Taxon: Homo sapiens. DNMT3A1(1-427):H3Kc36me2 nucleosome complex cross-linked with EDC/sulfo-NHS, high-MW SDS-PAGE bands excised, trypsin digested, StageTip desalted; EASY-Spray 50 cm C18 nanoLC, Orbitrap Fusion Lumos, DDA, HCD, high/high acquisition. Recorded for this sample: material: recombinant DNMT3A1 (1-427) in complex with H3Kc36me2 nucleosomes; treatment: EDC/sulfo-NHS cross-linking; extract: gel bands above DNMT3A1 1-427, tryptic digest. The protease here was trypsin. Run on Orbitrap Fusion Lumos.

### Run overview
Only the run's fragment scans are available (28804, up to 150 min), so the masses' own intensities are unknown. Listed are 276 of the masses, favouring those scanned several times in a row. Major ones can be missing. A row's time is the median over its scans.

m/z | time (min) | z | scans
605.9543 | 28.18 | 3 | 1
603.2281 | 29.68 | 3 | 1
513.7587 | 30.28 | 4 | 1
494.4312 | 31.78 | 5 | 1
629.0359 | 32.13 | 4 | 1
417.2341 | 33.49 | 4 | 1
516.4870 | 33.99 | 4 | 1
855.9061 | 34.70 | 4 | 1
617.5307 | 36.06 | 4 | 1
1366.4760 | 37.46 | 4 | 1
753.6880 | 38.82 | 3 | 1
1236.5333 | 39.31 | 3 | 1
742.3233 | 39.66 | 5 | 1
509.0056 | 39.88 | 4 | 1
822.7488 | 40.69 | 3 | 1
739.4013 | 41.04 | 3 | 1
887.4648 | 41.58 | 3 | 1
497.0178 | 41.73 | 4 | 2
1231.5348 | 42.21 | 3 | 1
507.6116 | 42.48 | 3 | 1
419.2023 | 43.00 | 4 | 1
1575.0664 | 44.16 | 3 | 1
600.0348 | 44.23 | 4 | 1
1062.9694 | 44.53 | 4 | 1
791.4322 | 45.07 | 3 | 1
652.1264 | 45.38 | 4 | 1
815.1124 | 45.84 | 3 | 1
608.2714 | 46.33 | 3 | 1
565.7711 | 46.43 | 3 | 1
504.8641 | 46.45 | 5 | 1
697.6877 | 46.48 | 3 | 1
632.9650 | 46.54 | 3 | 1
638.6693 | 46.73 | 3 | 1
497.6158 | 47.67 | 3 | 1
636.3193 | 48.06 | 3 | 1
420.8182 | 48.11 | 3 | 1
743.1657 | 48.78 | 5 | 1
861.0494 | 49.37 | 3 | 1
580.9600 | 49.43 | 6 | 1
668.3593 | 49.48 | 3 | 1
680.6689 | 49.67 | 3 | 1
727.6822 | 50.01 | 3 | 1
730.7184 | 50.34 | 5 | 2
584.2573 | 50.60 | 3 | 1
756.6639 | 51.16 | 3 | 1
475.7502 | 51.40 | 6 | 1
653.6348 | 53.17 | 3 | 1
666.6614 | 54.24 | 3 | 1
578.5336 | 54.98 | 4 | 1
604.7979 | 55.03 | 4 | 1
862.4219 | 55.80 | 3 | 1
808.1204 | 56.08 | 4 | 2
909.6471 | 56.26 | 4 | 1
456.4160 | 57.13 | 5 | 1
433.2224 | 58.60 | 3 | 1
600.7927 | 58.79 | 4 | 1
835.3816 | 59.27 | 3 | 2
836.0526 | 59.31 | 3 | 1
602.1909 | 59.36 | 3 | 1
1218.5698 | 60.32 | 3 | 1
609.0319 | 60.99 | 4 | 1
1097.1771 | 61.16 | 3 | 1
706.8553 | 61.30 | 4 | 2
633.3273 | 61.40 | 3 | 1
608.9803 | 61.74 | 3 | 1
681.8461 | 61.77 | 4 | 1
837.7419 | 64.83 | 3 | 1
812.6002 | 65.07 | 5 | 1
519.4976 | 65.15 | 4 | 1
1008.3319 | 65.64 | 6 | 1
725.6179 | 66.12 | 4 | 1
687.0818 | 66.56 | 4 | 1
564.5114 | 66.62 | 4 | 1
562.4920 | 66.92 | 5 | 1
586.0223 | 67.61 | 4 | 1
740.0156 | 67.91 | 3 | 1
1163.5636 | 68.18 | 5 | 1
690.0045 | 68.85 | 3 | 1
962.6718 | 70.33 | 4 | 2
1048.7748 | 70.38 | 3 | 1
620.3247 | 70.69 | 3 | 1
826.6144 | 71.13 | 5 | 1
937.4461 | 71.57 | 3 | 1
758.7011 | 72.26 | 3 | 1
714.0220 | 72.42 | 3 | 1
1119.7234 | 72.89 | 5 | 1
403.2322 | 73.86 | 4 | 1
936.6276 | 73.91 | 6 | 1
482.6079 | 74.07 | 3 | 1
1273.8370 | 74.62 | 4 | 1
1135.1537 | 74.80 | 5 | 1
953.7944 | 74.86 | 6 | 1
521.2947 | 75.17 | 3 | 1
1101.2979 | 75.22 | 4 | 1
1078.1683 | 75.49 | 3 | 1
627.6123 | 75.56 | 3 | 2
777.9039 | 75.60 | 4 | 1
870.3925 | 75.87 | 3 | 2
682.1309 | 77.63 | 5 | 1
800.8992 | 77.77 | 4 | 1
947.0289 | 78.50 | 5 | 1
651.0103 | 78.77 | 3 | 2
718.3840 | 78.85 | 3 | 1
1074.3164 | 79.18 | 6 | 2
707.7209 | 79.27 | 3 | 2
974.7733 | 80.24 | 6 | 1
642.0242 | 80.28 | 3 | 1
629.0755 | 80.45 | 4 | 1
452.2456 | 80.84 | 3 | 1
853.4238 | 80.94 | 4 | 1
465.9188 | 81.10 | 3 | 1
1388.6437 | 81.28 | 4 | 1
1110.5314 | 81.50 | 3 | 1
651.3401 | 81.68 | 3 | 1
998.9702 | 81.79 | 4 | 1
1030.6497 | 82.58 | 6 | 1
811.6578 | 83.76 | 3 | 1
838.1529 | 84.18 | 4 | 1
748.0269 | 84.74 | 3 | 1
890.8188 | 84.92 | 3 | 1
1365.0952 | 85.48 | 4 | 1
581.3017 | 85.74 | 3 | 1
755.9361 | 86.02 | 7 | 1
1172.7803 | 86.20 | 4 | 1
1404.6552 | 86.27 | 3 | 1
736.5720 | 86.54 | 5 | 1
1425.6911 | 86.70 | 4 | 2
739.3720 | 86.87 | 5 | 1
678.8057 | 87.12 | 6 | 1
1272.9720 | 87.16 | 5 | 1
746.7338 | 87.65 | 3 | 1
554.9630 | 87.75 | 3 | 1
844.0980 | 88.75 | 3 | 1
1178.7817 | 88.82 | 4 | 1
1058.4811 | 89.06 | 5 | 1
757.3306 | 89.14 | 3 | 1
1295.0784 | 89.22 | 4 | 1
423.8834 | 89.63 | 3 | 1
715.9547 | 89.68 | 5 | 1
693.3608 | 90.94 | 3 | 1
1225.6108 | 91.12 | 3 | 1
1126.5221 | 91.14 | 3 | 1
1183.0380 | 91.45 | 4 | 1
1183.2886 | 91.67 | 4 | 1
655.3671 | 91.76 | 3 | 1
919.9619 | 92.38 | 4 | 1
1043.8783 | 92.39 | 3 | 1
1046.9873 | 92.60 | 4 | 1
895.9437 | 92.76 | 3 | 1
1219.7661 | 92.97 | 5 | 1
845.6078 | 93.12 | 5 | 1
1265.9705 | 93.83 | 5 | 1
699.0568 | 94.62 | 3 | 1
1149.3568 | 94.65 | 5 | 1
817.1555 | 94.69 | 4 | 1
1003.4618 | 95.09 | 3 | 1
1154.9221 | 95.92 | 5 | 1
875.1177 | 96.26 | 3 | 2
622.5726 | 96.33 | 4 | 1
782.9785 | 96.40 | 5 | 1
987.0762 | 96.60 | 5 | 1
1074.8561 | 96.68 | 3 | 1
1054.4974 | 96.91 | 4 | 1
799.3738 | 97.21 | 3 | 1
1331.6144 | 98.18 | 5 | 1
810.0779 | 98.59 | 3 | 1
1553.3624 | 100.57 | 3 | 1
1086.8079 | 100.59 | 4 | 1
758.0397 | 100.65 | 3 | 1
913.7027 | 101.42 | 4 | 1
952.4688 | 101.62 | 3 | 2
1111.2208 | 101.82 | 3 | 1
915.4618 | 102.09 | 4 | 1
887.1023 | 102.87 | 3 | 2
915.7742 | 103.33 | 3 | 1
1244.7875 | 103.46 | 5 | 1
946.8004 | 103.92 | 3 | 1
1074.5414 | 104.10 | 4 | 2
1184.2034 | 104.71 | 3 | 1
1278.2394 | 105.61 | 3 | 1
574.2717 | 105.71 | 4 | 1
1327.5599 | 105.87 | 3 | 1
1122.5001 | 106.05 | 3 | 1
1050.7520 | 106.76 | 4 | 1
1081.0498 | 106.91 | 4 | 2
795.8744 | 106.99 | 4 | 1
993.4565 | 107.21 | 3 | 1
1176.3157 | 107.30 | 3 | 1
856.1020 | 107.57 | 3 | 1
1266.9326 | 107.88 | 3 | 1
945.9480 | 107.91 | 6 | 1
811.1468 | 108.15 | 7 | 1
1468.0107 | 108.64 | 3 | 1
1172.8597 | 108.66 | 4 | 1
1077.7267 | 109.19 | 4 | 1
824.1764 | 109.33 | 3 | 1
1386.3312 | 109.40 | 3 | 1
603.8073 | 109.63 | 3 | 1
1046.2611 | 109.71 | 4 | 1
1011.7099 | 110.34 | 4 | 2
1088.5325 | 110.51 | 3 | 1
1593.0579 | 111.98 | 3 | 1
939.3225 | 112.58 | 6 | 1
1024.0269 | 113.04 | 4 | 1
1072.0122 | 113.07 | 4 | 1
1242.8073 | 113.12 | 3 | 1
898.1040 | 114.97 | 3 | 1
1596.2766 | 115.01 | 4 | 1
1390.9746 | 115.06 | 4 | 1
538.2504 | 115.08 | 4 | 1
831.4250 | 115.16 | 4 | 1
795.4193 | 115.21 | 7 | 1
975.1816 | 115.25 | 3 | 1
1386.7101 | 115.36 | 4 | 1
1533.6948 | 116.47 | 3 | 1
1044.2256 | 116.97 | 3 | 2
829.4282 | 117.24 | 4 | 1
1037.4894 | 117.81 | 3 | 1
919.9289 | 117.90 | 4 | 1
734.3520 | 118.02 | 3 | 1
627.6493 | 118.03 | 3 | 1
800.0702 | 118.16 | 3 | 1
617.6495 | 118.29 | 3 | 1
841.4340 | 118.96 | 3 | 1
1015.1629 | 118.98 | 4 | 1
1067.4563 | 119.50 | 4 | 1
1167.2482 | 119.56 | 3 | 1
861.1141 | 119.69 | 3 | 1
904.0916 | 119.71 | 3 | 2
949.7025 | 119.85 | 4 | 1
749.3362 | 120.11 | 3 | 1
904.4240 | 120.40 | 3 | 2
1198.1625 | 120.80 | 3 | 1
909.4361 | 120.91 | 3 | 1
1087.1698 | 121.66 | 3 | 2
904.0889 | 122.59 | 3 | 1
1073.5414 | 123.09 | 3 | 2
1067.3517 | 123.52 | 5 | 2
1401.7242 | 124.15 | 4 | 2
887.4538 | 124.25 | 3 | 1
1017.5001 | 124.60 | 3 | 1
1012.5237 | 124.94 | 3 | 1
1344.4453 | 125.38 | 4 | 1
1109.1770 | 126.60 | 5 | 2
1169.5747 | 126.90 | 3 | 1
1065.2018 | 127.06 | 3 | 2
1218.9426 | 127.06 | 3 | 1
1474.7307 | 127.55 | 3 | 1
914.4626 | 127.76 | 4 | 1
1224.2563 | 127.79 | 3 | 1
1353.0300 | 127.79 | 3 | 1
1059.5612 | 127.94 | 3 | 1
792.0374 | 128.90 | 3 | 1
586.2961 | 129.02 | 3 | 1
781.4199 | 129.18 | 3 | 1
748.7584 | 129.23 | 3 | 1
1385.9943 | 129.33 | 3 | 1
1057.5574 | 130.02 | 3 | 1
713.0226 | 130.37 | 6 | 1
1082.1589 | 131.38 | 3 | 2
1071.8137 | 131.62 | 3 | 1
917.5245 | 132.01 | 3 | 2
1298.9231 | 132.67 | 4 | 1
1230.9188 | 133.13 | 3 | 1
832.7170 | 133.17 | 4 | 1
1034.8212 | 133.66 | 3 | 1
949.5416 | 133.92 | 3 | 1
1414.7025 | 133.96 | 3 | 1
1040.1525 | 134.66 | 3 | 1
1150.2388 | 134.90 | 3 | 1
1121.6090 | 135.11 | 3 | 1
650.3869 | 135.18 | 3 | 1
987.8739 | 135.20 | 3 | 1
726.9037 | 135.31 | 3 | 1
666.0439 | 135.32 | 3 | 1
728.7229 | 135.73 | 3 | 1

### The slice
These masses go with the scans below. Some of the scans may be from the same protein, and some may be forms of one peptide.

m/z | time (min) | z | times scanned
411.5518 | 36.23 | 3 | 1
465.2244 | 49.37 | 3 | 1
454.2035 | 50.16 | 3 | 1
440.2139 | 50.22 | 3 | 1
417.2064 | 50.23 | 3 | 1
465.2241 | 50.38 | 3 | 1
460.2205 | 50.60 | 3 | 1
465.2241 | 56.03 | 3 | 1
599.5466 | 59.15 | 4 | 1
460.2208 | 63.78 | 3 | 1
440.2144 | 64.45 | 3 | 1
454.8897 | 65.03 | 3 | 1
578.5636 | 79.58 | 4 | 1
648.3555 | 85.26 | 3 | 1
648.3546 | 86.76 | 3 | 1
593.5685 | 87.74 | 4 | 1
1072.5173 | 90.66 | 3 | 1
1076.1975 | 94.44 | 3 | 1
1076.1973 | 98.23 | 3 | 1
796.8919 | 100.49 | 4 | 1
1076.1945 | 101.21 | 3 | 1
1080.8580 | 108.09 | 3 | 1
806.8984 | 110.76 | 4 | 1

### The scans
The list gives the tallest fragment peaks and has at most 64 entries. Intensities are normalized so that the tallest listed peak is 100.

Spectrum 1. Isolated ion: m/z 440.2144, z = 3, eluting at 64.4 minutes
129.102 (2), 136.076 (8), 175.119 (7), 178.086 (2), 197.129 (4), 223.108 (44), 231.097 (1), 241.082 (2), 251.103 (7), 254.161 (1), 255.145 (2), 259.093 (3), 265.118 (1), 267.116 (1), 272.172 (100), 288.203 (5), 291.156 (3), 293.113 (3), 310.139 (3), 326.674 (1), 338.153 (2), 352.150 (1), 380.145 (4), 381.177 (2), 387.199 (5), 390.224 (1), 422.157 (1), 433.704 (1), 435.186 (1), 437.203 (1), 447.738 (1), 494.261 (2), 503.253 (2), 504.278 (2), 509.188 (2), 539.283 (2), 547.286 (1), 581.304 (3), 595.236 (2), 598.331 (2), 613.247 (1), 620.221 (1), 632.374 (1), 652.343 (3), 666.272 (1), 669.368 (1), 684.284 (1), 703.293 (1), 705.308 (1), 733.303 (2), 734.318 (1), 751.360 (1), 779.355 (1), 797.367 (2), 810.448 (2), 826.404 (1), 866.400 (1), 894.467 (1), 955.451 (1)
Identified fragments:
136.076  Y immonium
175.119  y1
223.108  a2
231.097  internal EE-CO
241.082  internal EE[-18.0106]
251.103  b2
254.161  y2-H2O
255.145  y2-NH3
259.093  internal EE
265.118  internal YE-CO
272.172  y2
293.113  internal YE
352.150  a3
380.145  b3
387.199  y3
422.157  internal YEE
509.188  b4
620.221  b5
705.308  a6
733.303  b6
810.448  y7
Candidate: SYEEE[-18.0106]LAKDPR
Chance of being right: 80%
Other contenders: SYEE[-18.0106]ELAKDPR (prob. 5%)

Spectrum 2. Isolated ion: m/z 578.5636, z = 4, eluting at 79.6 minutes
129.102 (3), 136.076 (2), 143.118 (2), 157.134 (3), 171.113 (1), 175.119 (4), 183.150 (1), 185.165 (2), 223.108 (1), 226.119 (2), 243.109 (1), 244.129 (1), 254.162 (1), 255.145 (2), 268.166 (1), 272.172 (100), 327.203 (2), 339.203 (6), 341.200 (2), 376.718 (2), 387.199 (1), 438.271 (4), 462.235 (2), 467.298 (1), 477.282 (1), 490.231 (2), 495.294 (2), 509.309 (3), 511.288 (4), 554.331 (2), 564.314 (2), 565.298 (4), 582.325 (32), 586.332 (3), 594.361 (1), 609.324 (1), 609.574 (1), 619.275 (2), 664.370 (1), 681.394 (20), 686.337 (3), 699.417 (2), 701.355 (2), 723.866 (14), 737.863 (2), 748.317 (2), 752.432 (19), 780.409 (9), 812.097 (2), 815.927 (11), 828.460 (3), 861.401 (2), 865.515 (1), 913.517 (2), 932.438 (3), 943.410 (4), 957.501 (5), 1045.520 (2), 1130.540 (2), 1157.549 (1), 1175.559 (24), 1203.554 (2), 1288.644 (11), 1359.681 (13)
Identified fragments:
136.076  Y immonium
143.118  internal LG-CO
171.113  internal LG
175.119  y1
226.119  b2-H2O
244.129  b2
254.162  y2-H2O
255.145  y2-NH3
268.166  internal PLG
272.172  y2
339.203  internal PLGA
341.200  b7++
376.718  b8++
387.199  y3
438.271  internal PLGAV
490.231  internal KSYE[-18.0106]
509.309  internal PLGAVA
511.288  b5
554.331  a6
564.314  b6-H2O
565.298  b6-NH3
582.325  b6
586.332  y5
664.370  b7-NH3
681.394  b7
699.417  y6
723.866  y12++
752.432  b8
780.409  y13++
815.927  y14++
828.460  y7
865.515  b9
957.501  y8
Candidate: DKPLGAVALKSYE[-18.0106]EELAKDPR
Chance of being right: 45%
Other contenders: DKPLGAVALKS[-18.0106]YEEELAKDPR (prob. 35%)

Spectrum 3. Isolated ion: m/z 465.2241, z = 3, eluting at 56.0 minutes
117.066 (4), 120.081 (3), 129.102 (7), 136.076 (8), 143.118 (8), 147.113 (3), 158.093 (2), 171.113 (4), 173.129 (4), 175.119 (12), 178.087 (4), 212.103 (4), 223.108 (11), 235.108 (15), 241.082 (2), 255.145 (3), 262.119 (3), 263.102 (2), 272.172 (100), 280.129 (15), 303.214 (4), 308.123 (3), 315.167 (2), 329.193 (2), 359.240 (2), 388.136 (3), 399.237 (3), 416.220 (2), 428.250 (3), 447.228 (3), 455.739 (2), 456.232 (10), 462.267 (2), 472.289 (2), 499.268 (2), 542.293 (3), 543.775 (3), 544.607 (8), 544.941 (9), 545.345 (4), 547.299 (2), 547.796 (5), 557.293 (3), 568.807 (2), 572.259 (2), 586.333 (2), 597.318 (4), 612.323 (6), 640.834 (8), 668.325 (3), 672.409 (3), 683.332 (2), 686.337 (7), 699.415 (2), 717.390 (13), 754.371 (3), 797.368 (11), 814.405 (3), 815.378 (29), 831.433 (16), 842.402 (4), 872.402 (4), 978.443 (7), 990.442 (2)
Identified fragments:
117.066  a1
136.076  Y immonium
158.093  y1-NH3
175.119  y1
255.145  y2-NH3
272.172  y2
280.129  a2
308.123  b2
315.167  internal AKD
388.136  internal EEE
428.250  internal LAKD
543.775  y9++
586.333  y5
699.415  y6
990.442  b8-NH3
Candidate: [+57.0215]-SYEEELAKDPR
Chance of being right: 60%

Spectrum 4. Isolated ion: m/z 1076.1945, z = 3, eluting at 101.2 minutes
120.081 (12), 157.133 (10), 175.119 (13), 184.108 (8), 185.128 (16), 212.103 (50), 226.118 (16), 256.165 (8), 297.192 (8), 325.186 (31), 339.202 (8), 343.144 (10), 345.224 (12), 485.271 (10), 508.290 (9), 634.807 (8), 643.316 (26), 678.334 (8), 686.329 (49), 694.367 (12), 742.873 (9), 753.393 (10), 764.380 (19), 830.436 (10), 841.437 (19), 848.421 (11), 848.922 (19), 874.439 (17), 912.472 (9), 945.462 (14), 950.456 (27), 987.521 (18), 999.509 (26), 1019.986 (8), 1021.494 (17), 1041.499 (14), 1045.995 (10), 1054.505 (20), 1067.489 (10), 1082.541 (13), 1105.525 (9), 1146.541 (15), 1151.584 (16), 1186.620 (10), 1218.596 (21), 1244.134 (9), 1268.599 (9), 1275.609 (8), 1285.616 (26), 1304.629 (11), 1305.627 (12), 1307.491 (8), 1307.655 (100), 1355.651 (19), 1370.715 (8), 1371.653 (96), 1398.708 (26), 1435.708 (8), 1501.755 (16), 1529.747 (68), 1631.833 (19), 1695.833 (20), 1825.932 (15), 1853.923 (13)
Identified fragments:
120.081  F immonium
157.133  a2
175.119  y1
185.128  b2
256.165  b3
325.186  internal PNI
339.202  b4-H2O
343.144  internal MPN
345.224  y3
508.290  y4
634.807  b12-H2O++
686.329  y11++
694.367  y5
742.873  y12++
841.437  y6
848.421  y14++
848.922  y14++ 13C
912.472  y7
999.509  y8
1054.505  y18-H2O++
1082.541  y9-CH4SO
1105.525  b20-NH3++
1146.541  y9
1268.599  b12-H2O
1307.655  y11-CH4SO
1371.653  y11
1631.833  y14-CH4SO
1695.833  y14
Candidate: IAATMENAQK[+42.0106]GEIMPNIPQM[+15.9949]SAFWYAVR with an M+1 precursor
Chance of being right: 90%

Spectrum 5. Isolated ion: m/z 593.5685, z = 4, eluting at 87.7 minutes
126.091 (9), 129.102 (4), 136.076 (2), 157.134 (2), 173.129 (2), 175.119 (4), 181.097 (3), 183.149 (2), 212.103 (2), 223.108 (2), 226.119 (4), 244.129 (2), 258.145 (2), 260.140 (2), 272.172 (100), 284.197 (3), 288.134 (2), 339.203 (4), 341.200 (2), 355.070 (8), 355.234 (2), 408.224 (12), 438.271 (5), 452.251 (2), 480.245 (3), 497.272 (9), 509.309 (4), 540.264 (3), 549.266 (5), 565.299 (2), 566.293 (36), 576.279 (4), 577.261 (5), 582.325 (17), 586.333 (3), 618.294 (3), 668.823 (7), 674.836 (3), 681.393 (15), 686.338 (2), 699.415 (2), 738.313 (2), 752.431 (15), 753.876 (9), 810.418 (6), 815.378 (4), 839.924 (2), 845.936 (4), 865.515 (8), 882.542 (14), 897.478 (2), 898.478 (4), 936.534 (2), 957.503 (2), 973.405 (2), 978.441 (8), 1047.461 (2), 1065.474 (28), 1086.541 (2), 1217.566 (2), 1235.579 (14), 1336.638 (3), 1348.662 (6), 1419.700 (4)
Identified fragments:
126.091  K(ac)-NH3 immonium
136.076  Y immonium
175.119  y1
226.119  b2-H2O
244.129  b2
258.145  internal K[+42.0106]S
272.172  y2
284.197  internal LK[+42.0106]
339.203  internal PLGA
341.200  b7++
355.234  internal ALK[+42.0106]
438.271  internal PLGAV
509.309  b10-H2O++
565.299  b6-NH3
582.325  b6
586.333  y5
668.823  y11++
681.393  b7
699.415  y6
752.431  b8
753.876  y12++
810.418  y13++
845.936  y14++
865.515  b9
957.503  y8
1086.541  y9
1336.638  y11
Candidate: DKPLGAVALK[+42.0106]SYEEELAKDPR
Chance of being right: 90%

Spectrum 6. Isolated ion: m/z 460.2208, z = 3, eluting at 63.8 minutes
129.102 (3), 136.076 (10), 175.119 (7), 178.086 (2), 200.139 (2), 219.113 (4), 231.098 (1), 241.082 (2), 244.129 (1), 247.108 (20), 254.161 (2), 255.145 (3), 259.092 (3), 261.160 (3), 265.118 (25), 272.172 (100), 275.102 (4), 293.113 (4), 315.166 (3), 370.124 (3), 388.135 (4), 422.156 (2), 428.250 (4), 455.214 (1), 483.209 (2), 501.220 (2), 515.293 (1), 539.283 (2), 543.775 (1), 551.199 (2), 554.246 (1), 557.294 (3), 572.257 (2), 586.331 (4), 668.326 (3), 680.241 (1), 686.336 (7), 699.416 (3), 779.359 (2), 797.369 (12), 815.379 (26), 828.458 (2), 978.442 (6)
Against scan 5, this peptide measures about 992.60 Da lighter. The peaks in common include that scan's y1, y2, y5 and y6.
Identified fragments:
136.076  Y immonium
175.119  y1
200.139  internal AK
231.098  internal EE-CO
241.082  internal EE-H2O
244.129  internal KD
254.161  y2-H2O
255.145  y2-NH3
259.092  internal EE
265.118  a2
272.172  y2
275.102  b2-H2O
293.113  b2
315.166  internal AKD
370.124  internal EEE-H2O
388.135  internal EEE
422.156  b3
428.250  internal LAKD
501.220  internal EEEL
515.293  y4
543.775  y9++
551.199  b4
554.246  b9++
586.331  y5
680.241  b5
699.416  y6
828.458  y7
Candidate: [+42.0106]-SYEEELAKDPR
Chance of being right: 90%

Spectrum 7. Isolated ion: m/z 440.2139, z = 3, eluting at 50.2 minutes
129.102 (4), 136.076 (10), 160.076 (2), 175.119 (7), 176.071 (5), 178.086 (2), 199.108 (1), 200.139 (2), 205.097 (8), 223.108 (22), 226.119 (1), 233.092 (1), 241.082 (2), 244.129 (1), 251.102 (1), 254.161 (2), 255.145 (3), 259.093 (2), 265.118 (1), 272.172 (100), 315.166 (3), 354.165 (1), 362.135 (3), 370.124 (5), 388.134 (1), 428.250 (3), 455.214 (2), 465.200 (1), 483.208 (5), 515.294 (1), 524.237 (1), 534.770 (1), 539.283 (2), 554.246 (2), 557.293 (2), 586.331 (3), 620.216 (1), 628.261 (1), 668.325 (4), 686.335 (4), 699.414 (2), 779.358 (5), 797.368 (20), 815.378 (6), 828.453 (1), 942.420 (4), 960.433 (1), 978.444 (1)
Compared with scan 6, this peptide measures about 60.02 Da lighter. Recurring here: that scan's y1, y2, y4, y5, y6 and y7. Shifted by that mass, divided by the ion's charge: scan 6's b3 to 362.135, b5 to 620.216, b9++ to 524.237.
Identified fragments:
136.076  Y immonium
175.119  y1
200.139  internal AK
223.108  a2
233.092  b2-H2O
241.082  internal E[-18.0106]E
244.129  internal KD
251.102  b2
254.161  y2-H2O
255.145  y2-NH3
259.093  internal EE
272.172  y2
315.166  internal AKD
362.135  b3
370.124  internal E[-18.0106]EE
428.250  internal LAKD
483.208  internal E[-18.0106]EEL
515.294  y4
524.237  b9++
534.770  y9++
586.331  y5
620.216  b5
699.414  y6
828.453  y7
Candidate: SYE[-18.0106]EELAKDPR
Chance of being right: 55%
Other contenders: SYEE[-18.0106]ELAKDPR (prob. 30%)

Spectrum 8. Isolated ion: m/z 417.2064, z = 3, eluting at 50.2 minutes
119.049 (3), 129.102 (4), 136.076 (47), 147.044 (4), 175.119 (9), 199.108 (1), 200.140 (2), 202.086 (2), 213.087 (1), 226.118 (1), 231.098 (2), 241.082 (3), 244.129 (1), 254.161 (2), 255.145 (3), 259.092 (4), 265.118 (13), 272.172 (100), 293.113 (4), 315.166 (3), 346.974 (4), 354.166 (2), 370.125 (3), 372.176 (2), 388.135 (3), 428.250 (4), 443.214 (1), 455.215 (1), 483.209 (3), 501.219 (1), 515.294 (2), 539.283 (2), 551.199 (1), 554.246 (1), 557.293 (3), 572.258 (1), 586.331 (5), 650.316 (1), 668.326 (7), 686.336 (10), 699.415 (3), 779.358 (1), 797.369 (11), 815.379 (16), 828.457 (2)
Against scan 6, this peptide measures about 129.04 Da lighter. Recurring here: that scan's y1, y2, y4, y5, y6 and y7. Moved by the same mass: that scan's b3 to 293.113 (b2 here), b5 to 551.199 (b4 here).
Identified fragments:
136.076  Y immonium
175.119  y1
200.140  internal AK
213.087  internal DP
231.098  internal EE-CO
241.082  internal EE-H2O
244.129  internal KD
254.161  y2-H2O
255.145  y2-NH3
259.092  internal EE
265.118  a2
272.172  y2
293.113  b2
315.166  internal AKD
354.166  internal EEL-H2O
370.125  internal EEE-H2O
372.176  internal EEL
388.135  internal EEE
428.250  internal LAKD
443.214  internal EELA
501.219  internal EEEL
515.294  y4
551.199  b4
586.331  y5
699.415  y6
828.457  y7
Candidate: YEEELAKDPR
Chance of being right: 99%

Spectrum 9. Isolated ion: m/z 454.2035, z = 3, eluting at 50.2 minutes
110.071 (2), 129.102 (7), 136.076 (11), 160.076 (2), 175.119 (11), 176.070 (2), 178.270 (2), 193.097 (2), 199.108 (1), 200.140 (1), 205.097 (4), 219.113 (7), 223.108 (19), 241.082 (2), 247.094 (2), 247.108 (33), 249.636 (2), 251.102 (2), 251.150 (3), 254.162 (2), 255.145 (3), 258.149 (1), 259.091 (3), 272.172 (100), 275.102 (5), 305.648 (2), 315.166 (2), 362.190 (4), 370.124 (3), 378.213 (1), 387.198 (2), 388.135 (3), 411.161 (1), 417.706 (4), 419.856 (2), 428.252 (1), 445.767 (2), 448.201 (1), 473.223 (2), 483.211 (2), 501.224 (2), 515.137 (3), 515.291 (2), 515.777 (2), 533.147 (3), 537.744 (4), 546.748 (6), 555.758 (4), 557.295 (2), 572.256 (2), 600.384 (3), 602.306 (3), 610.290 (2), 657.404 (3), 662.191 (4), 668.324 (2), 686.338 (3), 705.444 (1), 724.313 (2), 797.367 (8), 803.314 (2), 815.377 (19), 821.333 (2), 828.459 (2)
Relative to scan 6, the neutral mass is about 18.05 Da lighter. Shared peaks include that scan's y1, y2, y4 and y7. Shifted by that mass: scan 6's b4 to 533.147, b5 to 662.191.
Identified fragments:
136.076  Y immonium
175.119  y1
200.140  internal AK
223.108  a2
241.082  internal EE-H2O
249.636  y4-NH3++
251.102  b2
254.162  y2-H2O
255.145  y2-NH3
258.149  y4++
259.091  internal EE
272.172  y2
315.166  internal AKD
387.198  y3
428.252  internal LAKD
448.201  precursor-H2O+++
515.137  b4-H2O
515.291  y4
533.147  b4
546.748  y9-H2O++
555.758  y9++
662.191  b5
828.459  y7
Candidate: SYEEELAKDPR with an aluminium ion in place of three protons (+23.958 Da) (unlocalised)
Chance of being right: 90%

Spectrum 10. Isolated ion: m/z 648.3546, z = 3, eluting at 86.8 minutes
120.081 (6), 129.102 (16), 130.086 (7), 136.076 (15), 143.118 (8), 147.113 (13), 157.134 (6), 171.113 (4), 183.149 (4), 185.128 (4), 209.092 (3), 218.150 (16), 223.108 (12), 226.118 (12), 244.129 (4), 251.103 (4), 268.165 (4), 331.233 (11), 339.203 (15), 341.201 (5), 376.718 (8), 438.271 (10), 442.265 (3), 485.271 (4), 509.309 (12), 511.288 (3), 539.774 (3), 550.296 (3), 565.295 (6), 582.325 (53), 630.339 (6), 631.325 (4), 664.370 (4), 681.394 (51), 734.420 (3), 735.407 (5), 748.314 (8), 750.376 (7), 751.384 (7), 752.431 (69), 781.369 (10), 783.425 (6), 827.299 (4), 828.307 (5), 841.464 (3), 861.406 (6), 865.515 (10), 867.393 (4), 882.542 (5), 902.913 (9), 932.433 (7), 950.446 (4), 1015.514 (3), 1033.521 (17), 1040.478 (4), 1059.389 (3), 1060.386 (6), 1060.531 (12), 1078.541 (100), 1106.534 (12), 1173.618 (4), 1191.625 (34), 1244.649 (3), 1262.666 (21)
Identified fragments:
129.102  y1-H2O
130.086  y1-NH3
136.076  Y immonium
143.118  internal LG-CO
147.113  y1
157.134  internal AL-CO
171.113  internal LG
185.128  internal AL
218.150  y2
223.108  internal SY-CO
226.118  b2-H2O
244.129  b2
251.103  internal SY
268.165  internal PLG
331.233  y3
339.203  internal PLGA
341.201  b7++
376.718  b8++
438.271  internal PLGAV
442.265  y4
509.309  internal PLGAVA
511.288  b5
539.774  y9++
565.295  b6-NH3
582.325  b6
664.370  b7-NH3
681.394  b7
734.420  b8-H2O
735.407  b8-NH3
752.431  b8
841.464  y16-H2O++
865.515  b9
932.433  y8-H2O
950.446  y8
1060.531  y9-H2O
1078.541  y9
1173.618  y10-H2O
1191.625  y10
1244.649  y11-H2O
1262.666  y11
Candidate: DKPLGAVALKSYEEE[-18.0106]LAK
Chance of being right: 40%
Other contenders: DKPLGAVALKSYE[-18.0106]EELAK (prob. 15%); DKPLGAVALKSYEE[-18.0106]ELAK (prob. 15%); DKPLGAVALKS[-18.0106]YEEELAK (prob. 15%)

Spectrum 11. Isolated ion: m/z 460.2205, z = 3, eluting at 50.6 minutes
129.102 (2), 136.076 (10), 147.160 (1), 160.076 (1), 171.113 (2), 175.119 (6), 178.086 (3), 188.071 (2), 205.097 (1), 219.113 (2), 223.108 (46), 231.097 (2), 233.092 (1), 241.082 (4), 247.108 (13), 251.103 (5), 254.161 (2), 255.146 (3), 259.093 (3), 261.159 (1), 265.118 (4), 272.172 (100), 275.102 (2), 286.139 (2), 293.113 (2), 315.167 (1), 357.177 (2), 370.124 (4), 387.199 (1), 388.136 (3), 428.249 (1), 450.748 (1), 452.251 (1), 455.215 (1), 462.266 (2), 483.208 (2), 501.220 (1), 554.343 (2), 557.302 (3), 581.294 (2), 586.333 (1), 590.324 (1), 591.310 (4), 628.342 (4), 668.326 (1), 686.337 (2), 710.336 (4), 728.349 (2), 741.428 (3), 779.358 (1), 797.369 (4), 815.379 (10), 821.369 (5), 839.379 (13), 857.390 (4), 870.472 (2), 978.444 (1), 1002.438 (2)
Against scan 9, this peptide measures about 18.05 Da heavier. Recurring here: that scan's b2, y1, y2 and y3.
Identified fragments:
136.076  Y immonium
175.119  y1
223.108  a2
231.097  internal EE-CO
233.092  b2-H2O
241.082  internal EE-H2O
251.103  b2
254.161  y2-H2O
255.146  y2-NH3
259.093  internal EE
265.118  internal YE-CO
272.172  y2
275.102  internal YE-H2O
286.139  internal K[+42.0106]D
293.113  internal YE
357.177  internal AK[+42.0106]D
370.124  internal EEE-H2O
387.199  y3
388.136  internal EEE
501.220  internal EEEL
557.302  y4
628.342  y5
741.428  y6
870.472  y7
Candidate: SYEEELAK[+42.0106]DPR
Chance of being right: 90%

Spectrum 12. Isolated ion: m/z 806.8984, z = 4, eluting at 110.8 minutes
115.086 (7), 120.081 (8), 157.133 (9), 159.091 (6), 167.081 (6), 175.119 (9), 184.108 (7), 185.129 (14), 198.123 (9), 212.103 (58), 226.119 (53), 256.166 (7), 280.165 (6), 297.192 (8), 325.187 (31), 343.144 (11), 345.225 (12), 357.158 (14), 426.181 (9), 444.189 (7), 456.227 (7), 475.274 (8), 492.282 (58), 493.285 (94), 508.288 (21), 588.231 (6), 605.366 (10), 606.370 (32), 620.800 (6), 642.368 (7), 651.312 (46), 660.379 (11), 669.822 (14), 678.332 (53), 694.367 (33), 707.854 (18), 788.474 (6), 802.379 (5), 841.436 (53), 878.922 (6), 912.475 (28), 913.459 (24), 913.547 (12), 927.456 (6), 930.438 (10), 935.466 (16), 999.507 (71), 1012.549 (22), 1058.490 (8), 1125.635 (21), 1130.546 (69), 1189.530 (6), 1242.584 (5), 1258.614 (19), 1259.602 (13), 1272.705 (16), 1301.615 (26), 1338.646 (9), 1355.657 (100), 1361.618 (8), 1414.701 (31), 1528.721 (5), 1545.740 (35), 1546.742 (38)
Identified fragments:
120.081  F immonium
157.133  a2
159.091  W immonium
175.119  y1
184.108  internal PN-CO
185.129  b2
198.123  internal PQ-CO
212.103  internal PN
226.119  internal PQ
256.166  b3
325.187  internal PNI
343.144  internal MPN
345.225  y3
357.158  internal PQM
444.189  internal PQMS
456.227  internal IMPN
508.288  y4
620.800  y10-H2O++
651.312  b12++
669.822  y11-NH3++
678.332  y11++
694.367  y5
707.854  b13++
802.379  b8
841.436  y6
878.922  b16++
912.475  y7
930.438  b9
935.466  b17++
999.507  y8
1130.546  y9
1258.614  y10
1301.615  b12
1355.657  y11
1414.701  b13
1528.721  b14-NH3
1545.740  b14
1546.742  b14 13C
Candidate: IAATMENAQK[+57.0215]GEIMPNIPQMSAFWYAVR
Chance of being right: 55%
Other contenders: IAATMENAQKGE[+57.0215]IMPNIPQMSAFWYAVR (prob. 20%)

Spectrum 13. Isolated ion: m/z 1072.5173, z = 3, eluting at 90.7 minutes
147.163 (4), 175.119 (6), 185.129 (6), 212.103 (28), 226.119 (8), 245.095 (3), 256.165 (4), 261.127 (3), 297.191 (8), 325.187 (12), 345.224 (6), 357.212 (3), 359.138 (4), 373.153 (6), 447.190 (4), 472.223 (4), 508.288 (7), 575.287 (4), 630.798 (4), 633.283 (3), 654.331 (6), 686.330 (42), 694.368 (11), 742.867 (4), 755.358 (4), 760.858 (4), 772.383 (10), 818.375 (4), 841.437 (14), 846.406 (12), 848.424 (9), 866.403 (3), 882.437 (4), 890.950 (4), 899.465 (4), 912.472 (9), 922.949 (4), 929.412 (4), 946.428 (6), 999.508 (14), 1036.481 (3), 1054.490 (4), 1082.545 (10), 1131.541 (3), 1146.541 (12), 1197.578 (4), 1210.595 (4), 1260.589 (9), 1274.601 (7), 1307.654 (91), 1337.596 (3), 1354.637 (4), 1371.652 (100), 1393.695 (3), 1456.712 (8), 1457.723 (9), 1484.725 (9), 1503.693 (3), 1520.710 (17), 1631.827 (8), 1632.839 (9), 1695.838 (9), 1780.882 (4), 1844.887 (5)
Identified fragments:
175.119  y1
185.129  b2
212.103  internal PN
226.119  internal PQ
256.165  b3
325.187  internal PNI
345.224  y3
357.212  b4
373.153  internal PQM[+15.9949]
508.288  y4
654.331  y11-CH4SO++
686.330  y11++
694.368  y5
742.867  y12++
760.858  b14++
841.437  y6
848.424  y14++
866.403  b16++
912.472  y7
922.949  b17++
999.508  y8
1082.545  y9-CH4SO
1146.541  y9
1210.595  y10-CH4SO
1274.601  y10
1307.654  y11-CH4SO
1354.637  b24++
1371.652  y11
1484.725  y12
1503.693  b14-NH3
1520.710  b14
1631.827  y14-CH4SO
1632.839  y14-CH4SO 13C
1695.838  y14
1844.887  b17
Candidate: IAATMENAQKGEIM[+31.9898]PNIPQM[+15.9949]SAFWYAVR
Chance of being right: 45%
Other contenders: IAATM[+31.9898]ENAQKGEIMPNIPQM[+15.9949]SAFWYAVR (prob. 40%)

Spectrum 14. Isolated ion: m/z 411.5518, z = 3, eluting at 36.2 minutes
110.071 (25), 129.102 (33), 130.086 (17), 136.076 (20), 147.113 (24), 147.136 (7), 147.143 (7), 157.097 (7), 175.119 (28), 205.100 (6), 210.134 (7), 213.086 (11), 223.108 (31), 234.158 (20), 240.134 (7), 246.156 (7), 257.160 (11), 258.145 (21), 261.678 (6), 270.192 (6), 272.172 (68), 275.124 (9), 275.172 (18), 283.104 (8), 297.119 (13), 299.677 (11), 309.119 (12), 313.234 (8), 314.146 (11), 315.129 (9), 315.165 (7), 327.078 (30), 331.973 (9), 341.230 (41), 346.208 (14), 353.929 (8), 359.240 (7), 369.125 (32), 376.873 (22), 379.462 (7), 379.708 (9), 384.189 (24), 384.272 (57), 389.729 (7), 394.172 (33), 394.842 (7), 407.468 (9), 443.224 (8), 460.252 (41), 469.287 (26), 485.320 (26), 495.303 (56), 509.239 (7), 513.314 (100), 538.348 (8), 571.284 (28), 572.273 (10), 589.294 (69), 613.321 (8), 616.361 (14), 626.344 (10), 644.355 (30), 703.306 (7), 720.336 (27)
Identified fragments:
129.102  y1-H2O
130.086  y1-NH3
147.113  y1
257.160  b5++
258.145  y2-NH3
270.192  b2
275.172  y2
297.119  internal ENA-H2O
313.234  a3
314.146  internal NAQ
315.129  internal ENA
341.230  b3
346.208  y3
443.224  y4-NH3
460.252  y4
485.320  a5
495.303  b5-H2O
513.314  b5
571.284  y5-H2O
572.273  y5-NH3
589.294  y5
616.361  a6
626.344  b6-H2O
644.355  b6
703.306  y6-NH3
720.336  y6
Candidate: RIAATMENAQK
Chance of being right: 99%

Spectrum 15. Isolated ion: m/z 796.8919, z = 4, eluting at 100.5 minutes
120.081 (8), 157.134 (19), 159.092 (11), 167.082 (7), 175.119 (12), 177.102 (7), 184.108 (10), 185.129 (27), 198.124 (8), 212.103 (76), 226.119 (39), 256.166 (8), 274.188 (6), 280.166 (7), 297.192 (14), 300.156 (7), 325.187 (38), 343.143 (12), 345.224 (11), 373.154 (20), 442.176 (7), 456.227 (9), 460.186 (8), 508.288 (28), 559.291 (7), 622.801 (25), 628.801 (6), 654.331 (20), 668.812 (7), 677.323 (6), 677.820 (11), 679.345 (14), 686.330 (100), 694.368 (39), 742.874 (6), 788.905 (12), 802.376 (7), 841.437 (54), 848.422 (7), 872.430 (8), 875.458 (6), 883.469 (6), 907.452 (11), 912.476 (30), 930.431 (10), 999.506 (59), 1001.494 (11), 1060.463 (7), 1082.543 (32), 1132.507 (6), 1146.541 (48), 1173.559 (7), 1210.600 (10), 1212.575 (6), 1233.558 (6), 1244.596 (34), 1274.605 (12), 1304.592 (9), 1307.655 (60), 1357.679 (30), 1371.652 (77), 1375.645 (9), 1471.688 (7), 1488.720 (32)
Identified fragments:
120.081  F immonium
157.134  a2
159.092  W immonium
175.119  y1
184.108  internal PN-CO
185.129  b2
198.124  internal PQ-CO
212.103  internal PN
226.119  internal PQ
256.166  b3
274.188  y2
300.156  internal GEI
325.187  internal PNI
343.143  internal MPN
345.224  y3
373.154  internal PQM[+15.9949]
456.227  internal IMPN
460.186  internal PQM[+15.9949]S
508.288  y4
622.801  b12++
628.801  y10-H2O++
654.331  y11-CH4SO++
677.323  y11-H2O++
677.820  y11-NH3++
679.345  b13++
686.330  y11++
694.368  y5
742.874  y12++
802.376  b8
841.437  y6
848.422  y14++
912.476  y7
930.431  b9
999.506  y8
1082.543  y9-CH4SO
1146.541  y9
1210.600  y10-CH4SO
1244.596  b12
1274.605  y10
1307.655  y11-CH4SO
1357.679  b13
1371.652  y11
1471.688  b14-NH3
1488.720  b14
Candidate: IAATMENAQKGEIMPNIPQM[+15.9949]SAFWYAVR with an M+1 precursor
Chance of being right: 99%

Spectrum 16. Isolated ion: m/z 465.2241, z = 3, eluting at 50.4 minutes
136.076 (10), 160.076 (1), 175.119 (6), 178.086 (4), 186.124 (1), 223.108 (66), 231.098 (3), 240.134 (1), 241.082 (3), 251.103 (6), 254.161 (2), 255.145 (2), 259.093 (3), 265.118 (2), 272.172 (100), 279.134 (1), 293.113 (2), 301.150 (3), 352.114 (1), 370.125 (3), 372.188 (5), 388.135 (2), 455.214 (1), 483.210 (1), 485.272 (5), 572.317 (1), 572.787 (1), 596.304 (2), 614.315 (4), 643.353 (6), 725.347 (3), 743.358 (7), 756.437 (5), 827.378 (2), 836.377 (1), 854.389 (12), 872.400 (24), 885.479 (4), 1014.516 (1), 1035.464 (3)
Compared with scan 11, the neutral mass is about 15.01 Da heavier. Shared peaks include scan 11's b2, y1 and y2. Shifted by that mass: that scan's y4 to 572.317, y5 to 643.353, y6 to 756.437, y7 to 885.479.
Identified fragments:
136.076  Y immonium
175.119  y1
223.108  a2
231.098  internal EE-CO
241.082  internal EE-H2O
251.103  b2
254.161  y2-H2O
255.145  y2-NH3
259.093  internal EE
265.118  internal YE-CO
272.172  y2
293.113  internal YE
301.150  internal K[+57.0215]D
370.125  internal EEE-H2O
372.188  internal AK[+57.0215]D
388.135  internal EEE
485.272  internal LAK[+57.0215]D
572.317  y4
643.353  y5
756.437  y6
885.479  y7
1014.516  y8
Candidate: SYEEELAK[+57.0215]DPR
Chance of being right: 55%
Other contenders: SYEEELAKD[+57.0215]PR (prob. 20%)

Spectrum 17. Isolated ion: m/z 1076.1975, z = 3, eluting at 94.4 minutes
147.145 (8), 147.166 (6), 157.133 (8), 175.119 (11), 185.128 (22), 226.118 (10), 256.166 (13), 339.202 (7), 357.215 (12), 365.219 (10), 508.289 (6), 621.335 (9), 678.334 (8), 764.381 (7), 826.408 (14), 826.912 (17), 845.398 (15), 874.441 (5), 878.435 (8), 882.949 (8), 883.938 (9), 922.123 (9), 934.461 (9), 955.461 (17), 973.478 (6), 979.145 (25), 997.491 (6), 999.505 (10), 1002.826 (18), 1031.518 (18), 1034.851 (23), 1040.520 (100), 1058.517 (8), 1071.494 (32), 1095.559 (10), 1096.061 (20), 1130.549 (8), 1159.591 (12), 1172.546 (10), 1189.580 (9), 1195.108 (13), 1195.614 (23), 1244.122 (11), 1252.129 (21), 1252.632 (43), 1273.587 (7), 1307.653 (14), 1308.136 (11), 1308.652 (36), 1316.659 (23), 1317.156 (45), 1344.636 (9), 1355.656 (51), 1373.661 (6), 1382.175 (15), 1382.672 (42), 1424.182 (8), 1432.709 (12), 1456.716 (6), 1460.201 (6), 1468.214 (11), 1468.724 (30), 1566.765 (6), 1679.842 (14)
Identified fragments:
157.133  a2
175.119  y1
185.128  b2
256.166  b3
339.202  b4-H2O
357.215  b4
508.289  y4
678.334  y11++
999.505  y8
1130.549  y9
1355.656  y11
1382.672  b13-NH3
1468.724  y12
1679.842  y14
Candidate: IAATMENAQK[+42.0106]GEIM[+15.9949]PNIPQMSAFWYAVR with an M+1 precursor
Chance of being right: 60%
Other contenders: IAATM[+15.9949]ENAQK[+42.0106]GEIMPNIPQMSAFWYAVR with an M+1 precursor (prob. 25%)

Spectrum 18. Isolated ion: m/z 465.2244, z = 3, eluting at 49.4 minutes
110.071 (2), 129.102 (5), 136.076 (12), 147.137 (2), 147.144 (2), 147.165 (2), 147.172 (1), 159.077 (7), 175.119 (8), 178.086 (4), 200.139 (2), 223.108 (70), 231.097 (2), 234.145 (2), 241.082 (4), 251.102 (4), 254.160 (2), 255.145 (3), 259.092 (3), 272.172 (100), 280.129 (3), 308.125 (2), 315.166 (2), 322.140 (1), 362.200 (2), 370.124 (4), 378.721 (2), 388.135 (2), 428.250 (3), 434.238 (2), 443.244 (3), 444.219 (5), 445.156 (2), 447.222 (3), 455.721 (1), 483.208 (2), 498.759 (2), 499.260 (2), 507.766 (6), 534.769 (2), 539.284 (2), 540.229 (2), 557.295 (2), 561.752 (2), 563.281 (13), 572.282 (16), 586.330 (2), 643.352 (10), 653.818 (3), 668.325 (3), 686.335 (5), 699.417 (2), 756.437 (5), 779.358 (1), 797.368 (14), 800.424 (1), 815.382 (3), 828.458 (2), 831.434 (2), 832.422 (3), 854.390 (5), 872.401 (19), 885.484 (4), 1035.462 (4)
Relative to scan 6, the neutral mass is about 15.01 Da heavier. The peaks in common include scan 6's y1 and y2. Moved by the same mass, divided by the ion's charge: scan 6's b9++ to 561.752.
Identified fragments:
136.076  Y immonium
175.119  y1
200.139  internal AK
223.108  a2
231.097  internal EE-CO
241.082  internal EE-H2O
251.102  b2
254.160  y2-H2O
255.145  y2-NH3
259.092  internal EE
272.172  y2
370.124  internal EEE-H2O
378.721  y6++
388.135  internal EEE
434.238  y7-H2O++
443.244  y7++
444.219  y3
498.759  y8-H2O++
499.260  y8-H2O++ 13C
507.766  y8++
561.752  b9++
563.281  y9-H2O++
572.282  y9++
643.352  y5
653.818  y10++
756.437  y6
885.484  y7
Candidate: SYEEELAKD[+57.0215]PR
Chance of being right: 85%

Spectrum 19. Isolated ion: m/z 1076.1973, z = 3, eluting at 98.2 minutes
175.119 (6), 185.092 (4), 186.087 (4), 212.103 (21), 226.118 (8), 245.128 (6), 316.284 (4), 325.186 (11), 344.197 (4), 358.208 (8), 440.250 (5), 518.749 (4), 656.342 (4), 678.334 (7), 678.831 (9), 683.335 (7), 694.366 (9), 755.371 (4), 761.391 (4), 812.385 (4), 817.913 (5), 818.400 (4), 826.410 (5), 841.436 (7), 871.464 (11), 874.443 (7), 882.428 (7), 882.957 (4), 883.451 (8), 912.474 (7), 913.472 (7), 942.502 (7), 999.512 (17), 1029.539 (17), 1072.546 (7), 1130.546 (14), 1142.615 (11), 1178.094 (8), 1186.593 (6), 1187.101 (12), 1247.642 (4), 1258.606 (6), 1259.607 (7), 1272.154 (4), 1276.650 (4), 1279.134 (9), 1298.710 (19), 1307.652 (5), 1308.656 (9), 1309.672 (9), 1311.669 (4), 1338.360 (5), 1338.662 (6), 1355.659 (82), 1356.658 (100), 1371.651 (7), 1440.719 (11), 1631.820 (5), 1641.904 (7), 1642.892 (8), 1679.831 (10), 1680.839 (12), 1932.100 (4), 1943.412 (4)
Identified fragments:
175.119  y1
325.186  internal PNI
678.334  y11++
678.831  y11++ 13C
694.366  y5
841.436  y6
912.474  y7
913.472  y7 13C
999.512  y8
1130.546  y9
1258.606  y10
1259.607  y10 13C
1355.659  y11
1356.658  y11 13C
1679.831  y14
1680.839  y14 13C
Candidate: [+42.0106]-IAATM[+15.9949]ENAQKGEIMPNIPQMSAFWYAVR with an M+1 precursor
Chance of being right: 40%
Other contenders: IAATMENAQK[+42.0106]GEIM[+15.9949]PNIPQMSAFWYAVR with an M+1 precursor (prob. 25%); IAATM[+15.9949]ENAQK[+42.0106]GEIMPNIPQMSAFWYAVR with an M+1 precursor (prob. 25%)

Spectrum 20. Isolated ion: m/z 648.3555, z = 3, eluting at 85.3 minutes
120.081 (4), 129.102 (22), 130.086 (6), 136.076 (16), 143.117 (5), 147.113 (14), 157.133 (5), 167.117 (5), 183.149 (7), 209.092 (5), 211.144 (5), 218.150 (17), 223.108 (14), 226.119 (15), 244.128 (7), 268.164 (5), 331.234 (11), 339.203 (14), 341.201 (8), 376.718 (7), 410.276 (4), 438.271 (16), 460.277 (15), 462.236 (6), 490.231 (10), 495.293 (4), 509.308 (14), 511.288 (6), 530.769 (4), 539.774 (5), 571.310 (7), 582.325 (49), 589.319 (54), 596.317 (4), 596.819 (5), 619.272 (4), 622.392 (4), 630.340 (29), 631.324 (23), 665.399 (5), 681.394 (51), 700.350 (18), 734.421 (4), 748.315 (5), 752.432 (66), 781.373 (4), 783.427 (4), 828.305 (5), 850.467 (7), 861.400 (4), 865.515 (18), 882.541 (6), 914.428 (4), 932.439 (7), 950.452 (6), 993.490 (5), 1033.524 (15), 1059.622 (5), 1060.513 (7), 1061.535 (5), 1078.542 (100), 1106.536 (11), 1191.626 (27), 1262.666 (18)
Against scan 5, the neutral mass is about 428.20 Da lighter. Recurring here: scan 5's b2, b6, b7, b7++, b8 and b9. Moved by the same mass, divided by the ion's charge: that scan's y12++ to 539.774 (y9++ here), y13++ to 596.317 (y10++ here).
Identified fragments:
129.102  y1-H2O
130.086  y1-NH3
136.076  Y immonium
147.113  y1
183.149  internal PL-CO
211.144  internal PL
218.150  y2
226.119  b2-H2O
244.128  b2
268.164  internal PLG
331.234  y3
339.203  internal PLGA
341.201  b7++
376.718  b8++
438.271  internal PLGAV
460.277  y4
490.231  internal KSYE[-18.0106]
509.308  internal PLGAVA
511.288  b5
530.769  y9-H2O++
539.774  y9++
571.310  y5-H2O
582.325  b6
589.319  y5
596.317  y10++
596.819  y10++ 13C
681.394  b7
700.350  y6
734.421  b8-H2O
752.432  b8
850.467  y16++
865.515  b9
932.439  y8-H2O
950.452  y8
1078.542  y9
1191.626  y10
1262.666  y11
Candidate: DKPLGAVALKSYE[-18.0106]EELAK
Chance of being right: 60%
Other contenders: DKPLGAVALKSYEE[-18.0106]ELAK (prob. 15%); DKPLGAVALKS[-18.0106]YEEELAK (prob. 10%)

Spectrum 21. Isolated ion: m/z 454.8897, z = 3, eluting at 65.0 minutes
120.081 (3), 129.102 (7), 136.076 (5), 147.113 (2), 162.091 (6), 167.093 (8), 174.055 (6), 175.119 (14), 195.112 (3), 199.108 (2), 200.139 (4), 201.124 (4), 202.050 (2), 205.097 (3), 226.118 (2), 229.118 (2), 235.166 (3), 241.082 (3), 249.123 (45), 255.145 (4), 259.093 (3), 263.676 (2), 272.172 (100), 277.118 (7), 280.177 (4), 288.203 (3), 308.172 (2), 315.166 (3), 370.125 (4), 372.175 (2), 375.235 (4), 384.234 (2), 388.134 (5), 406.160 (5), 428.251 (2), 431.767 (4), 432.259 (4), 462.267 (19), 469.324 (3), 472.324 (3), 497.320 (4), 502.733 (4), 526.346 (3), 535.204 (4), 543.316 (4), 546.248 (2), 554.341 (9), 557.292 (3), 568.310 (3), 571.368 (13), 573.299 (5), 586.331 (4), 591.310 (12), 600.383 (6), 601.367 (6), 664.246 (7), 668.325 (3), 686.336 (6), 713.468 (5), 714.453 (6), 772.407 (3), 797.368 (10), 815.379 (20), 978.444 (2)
Compared with scan 18, the neutral mass is about 31.00 Da lighter. The peaks in common include scan 18's y1 and y2. Shifted by that mass, divided by the ion's charge: scan 18's b9++ to 546.248.
Identified fragments:
136.076  Y immonium
175.119  y1
200.139  internal AK
241.082  internal EE-H2O
249.123  a2
255.145  y2-NH3
259.093  internal EE
272.172  y2
277.118  b2
315.166  internal AKD
370.125  internal EEE-H2O
372.175  internal EEL
388.134  internal EEE
406.160  b3
428.251  internal LAKD
535.204  b4
546.248  b9++
586.331  y5
664.246  b5
Candidate: [+26.0157]-SYEEELAKDPR
Chance of being right: 90%

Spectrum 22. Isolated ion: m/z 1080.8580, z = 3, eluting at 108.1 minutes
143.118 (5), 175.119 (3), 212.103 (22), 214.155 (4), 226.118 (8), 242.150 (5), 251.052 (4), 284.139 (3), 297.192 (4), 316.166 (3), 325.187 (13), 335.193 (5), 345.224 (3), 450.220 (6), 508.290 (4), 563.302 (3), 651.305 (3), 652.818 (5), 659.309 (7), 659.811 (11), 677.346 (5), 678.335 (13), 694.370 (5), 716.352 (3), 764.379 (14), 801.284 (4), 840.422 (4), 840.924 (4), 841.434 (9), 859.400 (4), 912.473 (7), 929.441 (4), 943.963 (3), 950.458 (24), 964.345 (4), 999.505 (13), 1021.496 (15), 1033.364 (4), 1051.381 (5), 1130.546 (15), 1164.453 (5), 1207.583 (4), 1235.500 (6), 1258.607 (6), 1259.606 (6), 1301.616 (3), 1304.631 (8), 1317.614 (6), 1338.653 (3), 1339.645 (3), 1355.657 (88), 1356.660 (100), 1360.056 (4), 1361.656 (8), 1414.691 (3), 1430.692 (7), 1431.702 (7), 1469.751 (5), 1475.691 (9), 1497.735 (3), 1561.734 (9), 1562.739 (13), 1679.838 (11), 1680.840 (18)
Identified fragments:
143.118  a1
175.119  y1
214.155  a2
242.150  b2
325.187  internal PNI
345.224  y3
508.290  y4
659.309  b12++
659.811  b12++ 13C
677.346  y5-NH3
678.335  y11++
694.370  y5
840.422  y14++
840.924  y14++ 13C
841.434  y6
912.473  y7
999.505  y8
1130.546  y9
1258.607  y10
1259.606  y10 13C
1317.614  b12
1355.657  y11
1356.660  y11 13C
1430.692  b13
1431.702  b13 13C
1475.691  b26-NH3++
1497.735  b14-CH4SO
1561.734  b14
1562.739  b14 13C
1679.838  y14
1680.840  y14 13C
Candidate: [+57.0215]-IAATM[+15.9949]ENAQKGEIMPNIPQMSAFWYAVR
Chance of being right: 50%
Other contenders: IAATM[+15.9949]ENAQK[+57.0215]GEIMPNIPQMSAFWYAVR (prob. 15%); IAATM[+15.9949]ENAQKGE[+57.0215]IMPNIPQMSAFWYAVR (prob. 5%)

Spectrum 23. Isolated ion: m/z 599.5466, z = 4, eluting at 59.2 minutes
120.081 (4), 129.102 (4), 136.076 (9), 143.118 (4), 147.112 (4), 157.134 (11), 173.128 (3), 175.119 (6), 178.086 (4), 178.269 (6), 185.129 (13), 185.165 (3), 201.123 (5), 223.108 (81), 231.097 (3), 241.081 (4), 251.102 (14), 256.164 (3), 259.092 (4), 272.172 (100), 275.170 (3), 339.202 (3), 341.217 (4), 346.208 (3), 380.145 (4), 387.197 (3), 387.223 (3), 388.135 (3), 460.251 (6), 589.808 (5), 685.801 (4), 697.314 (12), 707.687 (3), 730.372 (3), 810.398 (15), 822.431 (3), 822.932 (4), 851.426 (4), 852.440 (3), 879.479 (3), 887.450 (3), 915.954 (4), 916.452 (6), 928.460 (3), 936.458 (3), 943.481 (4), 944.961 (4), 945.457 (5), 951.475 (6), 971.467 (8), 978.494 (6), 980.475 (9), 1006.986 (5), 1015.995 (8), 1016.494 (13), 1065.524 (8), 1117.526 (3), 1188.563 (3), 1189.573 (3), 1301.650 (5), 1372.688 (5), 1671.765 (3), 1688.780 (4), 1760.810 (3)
Identified fragments:
129.102  y1-H2O
136.076  Y immonium
147.112  y1
223.108  a2
251.102  b2
256.164  internal IAA
275.170  y2
346.208  y3
380.145  b3
388.135  internal EEE
460.251  y4
822.431  y15++
822.932  y15++ 13C
Candidate: SYEEELAKDPRIAATMENAQK with an M+1 precursor
Chance of being right: 90%

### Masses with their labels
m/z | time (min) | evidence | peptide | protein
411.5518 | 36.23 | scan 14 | RIAATMENAQK | malE
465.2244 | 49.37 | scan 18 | SYEEELAKD[+57.0215]PR | malE
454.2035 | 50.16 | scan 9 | SYEEELAKDPR + an aluminium ion in place of three protons (+23.958 Da) (site open) | malE
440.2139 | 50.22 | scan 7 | SYE[-18.0106]EELAKDPR (site uncertain) | malE
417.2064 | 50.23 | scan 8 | YEEELAKDPR | malE
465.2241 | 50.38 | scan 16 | SYEEELAK[+57.0215]DPR (uncertain) | malE, if the peptide is right
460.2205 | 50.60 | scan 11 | SYEEELAK[+42.0106]DPR | malE
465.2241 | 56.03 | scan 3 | [+57.0215]-SYEEELAKDPR (uncertain) | malE, if the peptide is right
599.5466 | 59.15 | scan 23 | SYEEELAKDPRIAATMENAQK with an M+1 precursor | malE
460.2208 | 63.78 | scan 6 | [+42.0106]-SYEEELAKDPR | malE
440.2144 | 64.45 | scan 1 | SYEEE[-18.0106]LAKDPR (site uncertain) | malE
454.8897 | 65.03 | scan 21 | [+26.0157]-SYEEELAKDPR | malE
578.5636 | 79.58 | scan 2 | DKPLGAVALKSYE[-18.0106]EELAKDPR (only a guess) | malE, if the peptide is right
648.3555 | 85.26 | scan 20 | DKPLGAVALKSYE[-18.0106]EELAK (site uncertain) | malE
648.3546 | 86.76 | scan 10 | DKPLGAVALKSYEEE[-18.0106]LAK (site uncertain) | malE
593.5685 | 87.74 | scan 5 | DKPLGAVALK[+42.0106]SYEEELAKDPR | malE
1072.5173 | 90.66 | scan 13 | IAATMENAQKGEIM[+31.9898]PNIPQM[+15.9949]SAFWYAVR (site uncertain) | malE
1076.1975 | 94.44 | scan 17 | IAATMENAQK[+42.0106]GEIM[+15.9949]PNIPQMSAFWYAVR with an M+1 precursor (site uncertain) | malE
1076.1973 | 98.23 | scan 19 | [+42.0106]-IAATM[+15.9949]ENAQKGEIMPNIPQMSAFWYAVR with an M+1 precursor (site uncertain) | malE
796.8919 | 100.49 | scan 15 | IAATMENAQKGEIMPNIPQM[+15.9949]SAFWYAVR with an M+1 precursor | malE
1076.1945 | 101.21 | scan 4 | IAATMENAQK[+42.0106]GEIMPNIPQM[+15.9949]SAFWYAVR with an M+1 precursor | malE
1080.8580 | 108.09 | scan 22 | [+57.0215]-IAATM[+15.9949]ENAQKGEIMPNIPQMSAFWYAVR (only a guess) | malE, if the peptide is right
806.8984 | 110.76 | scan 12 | IAATMENAQK[+57.0215]GEIMPNIPQMSAFWYAVR (uncertain) | malE, if the peptide is right

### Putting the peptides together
- Scans 1, 4, 5, 6, 7, 8, 9, 10, 11, 13, 14, 15, 17, 18, 19, 20, 21 and 23: 7 peptides of Maltose/maltodextrin-binding periplasmic protein (malE, P0AEX9, Escherichia coli). These scans cover residues 322-370 of its 396 residues. Scans 2, 3, 12, 16 and 22 may belong here too.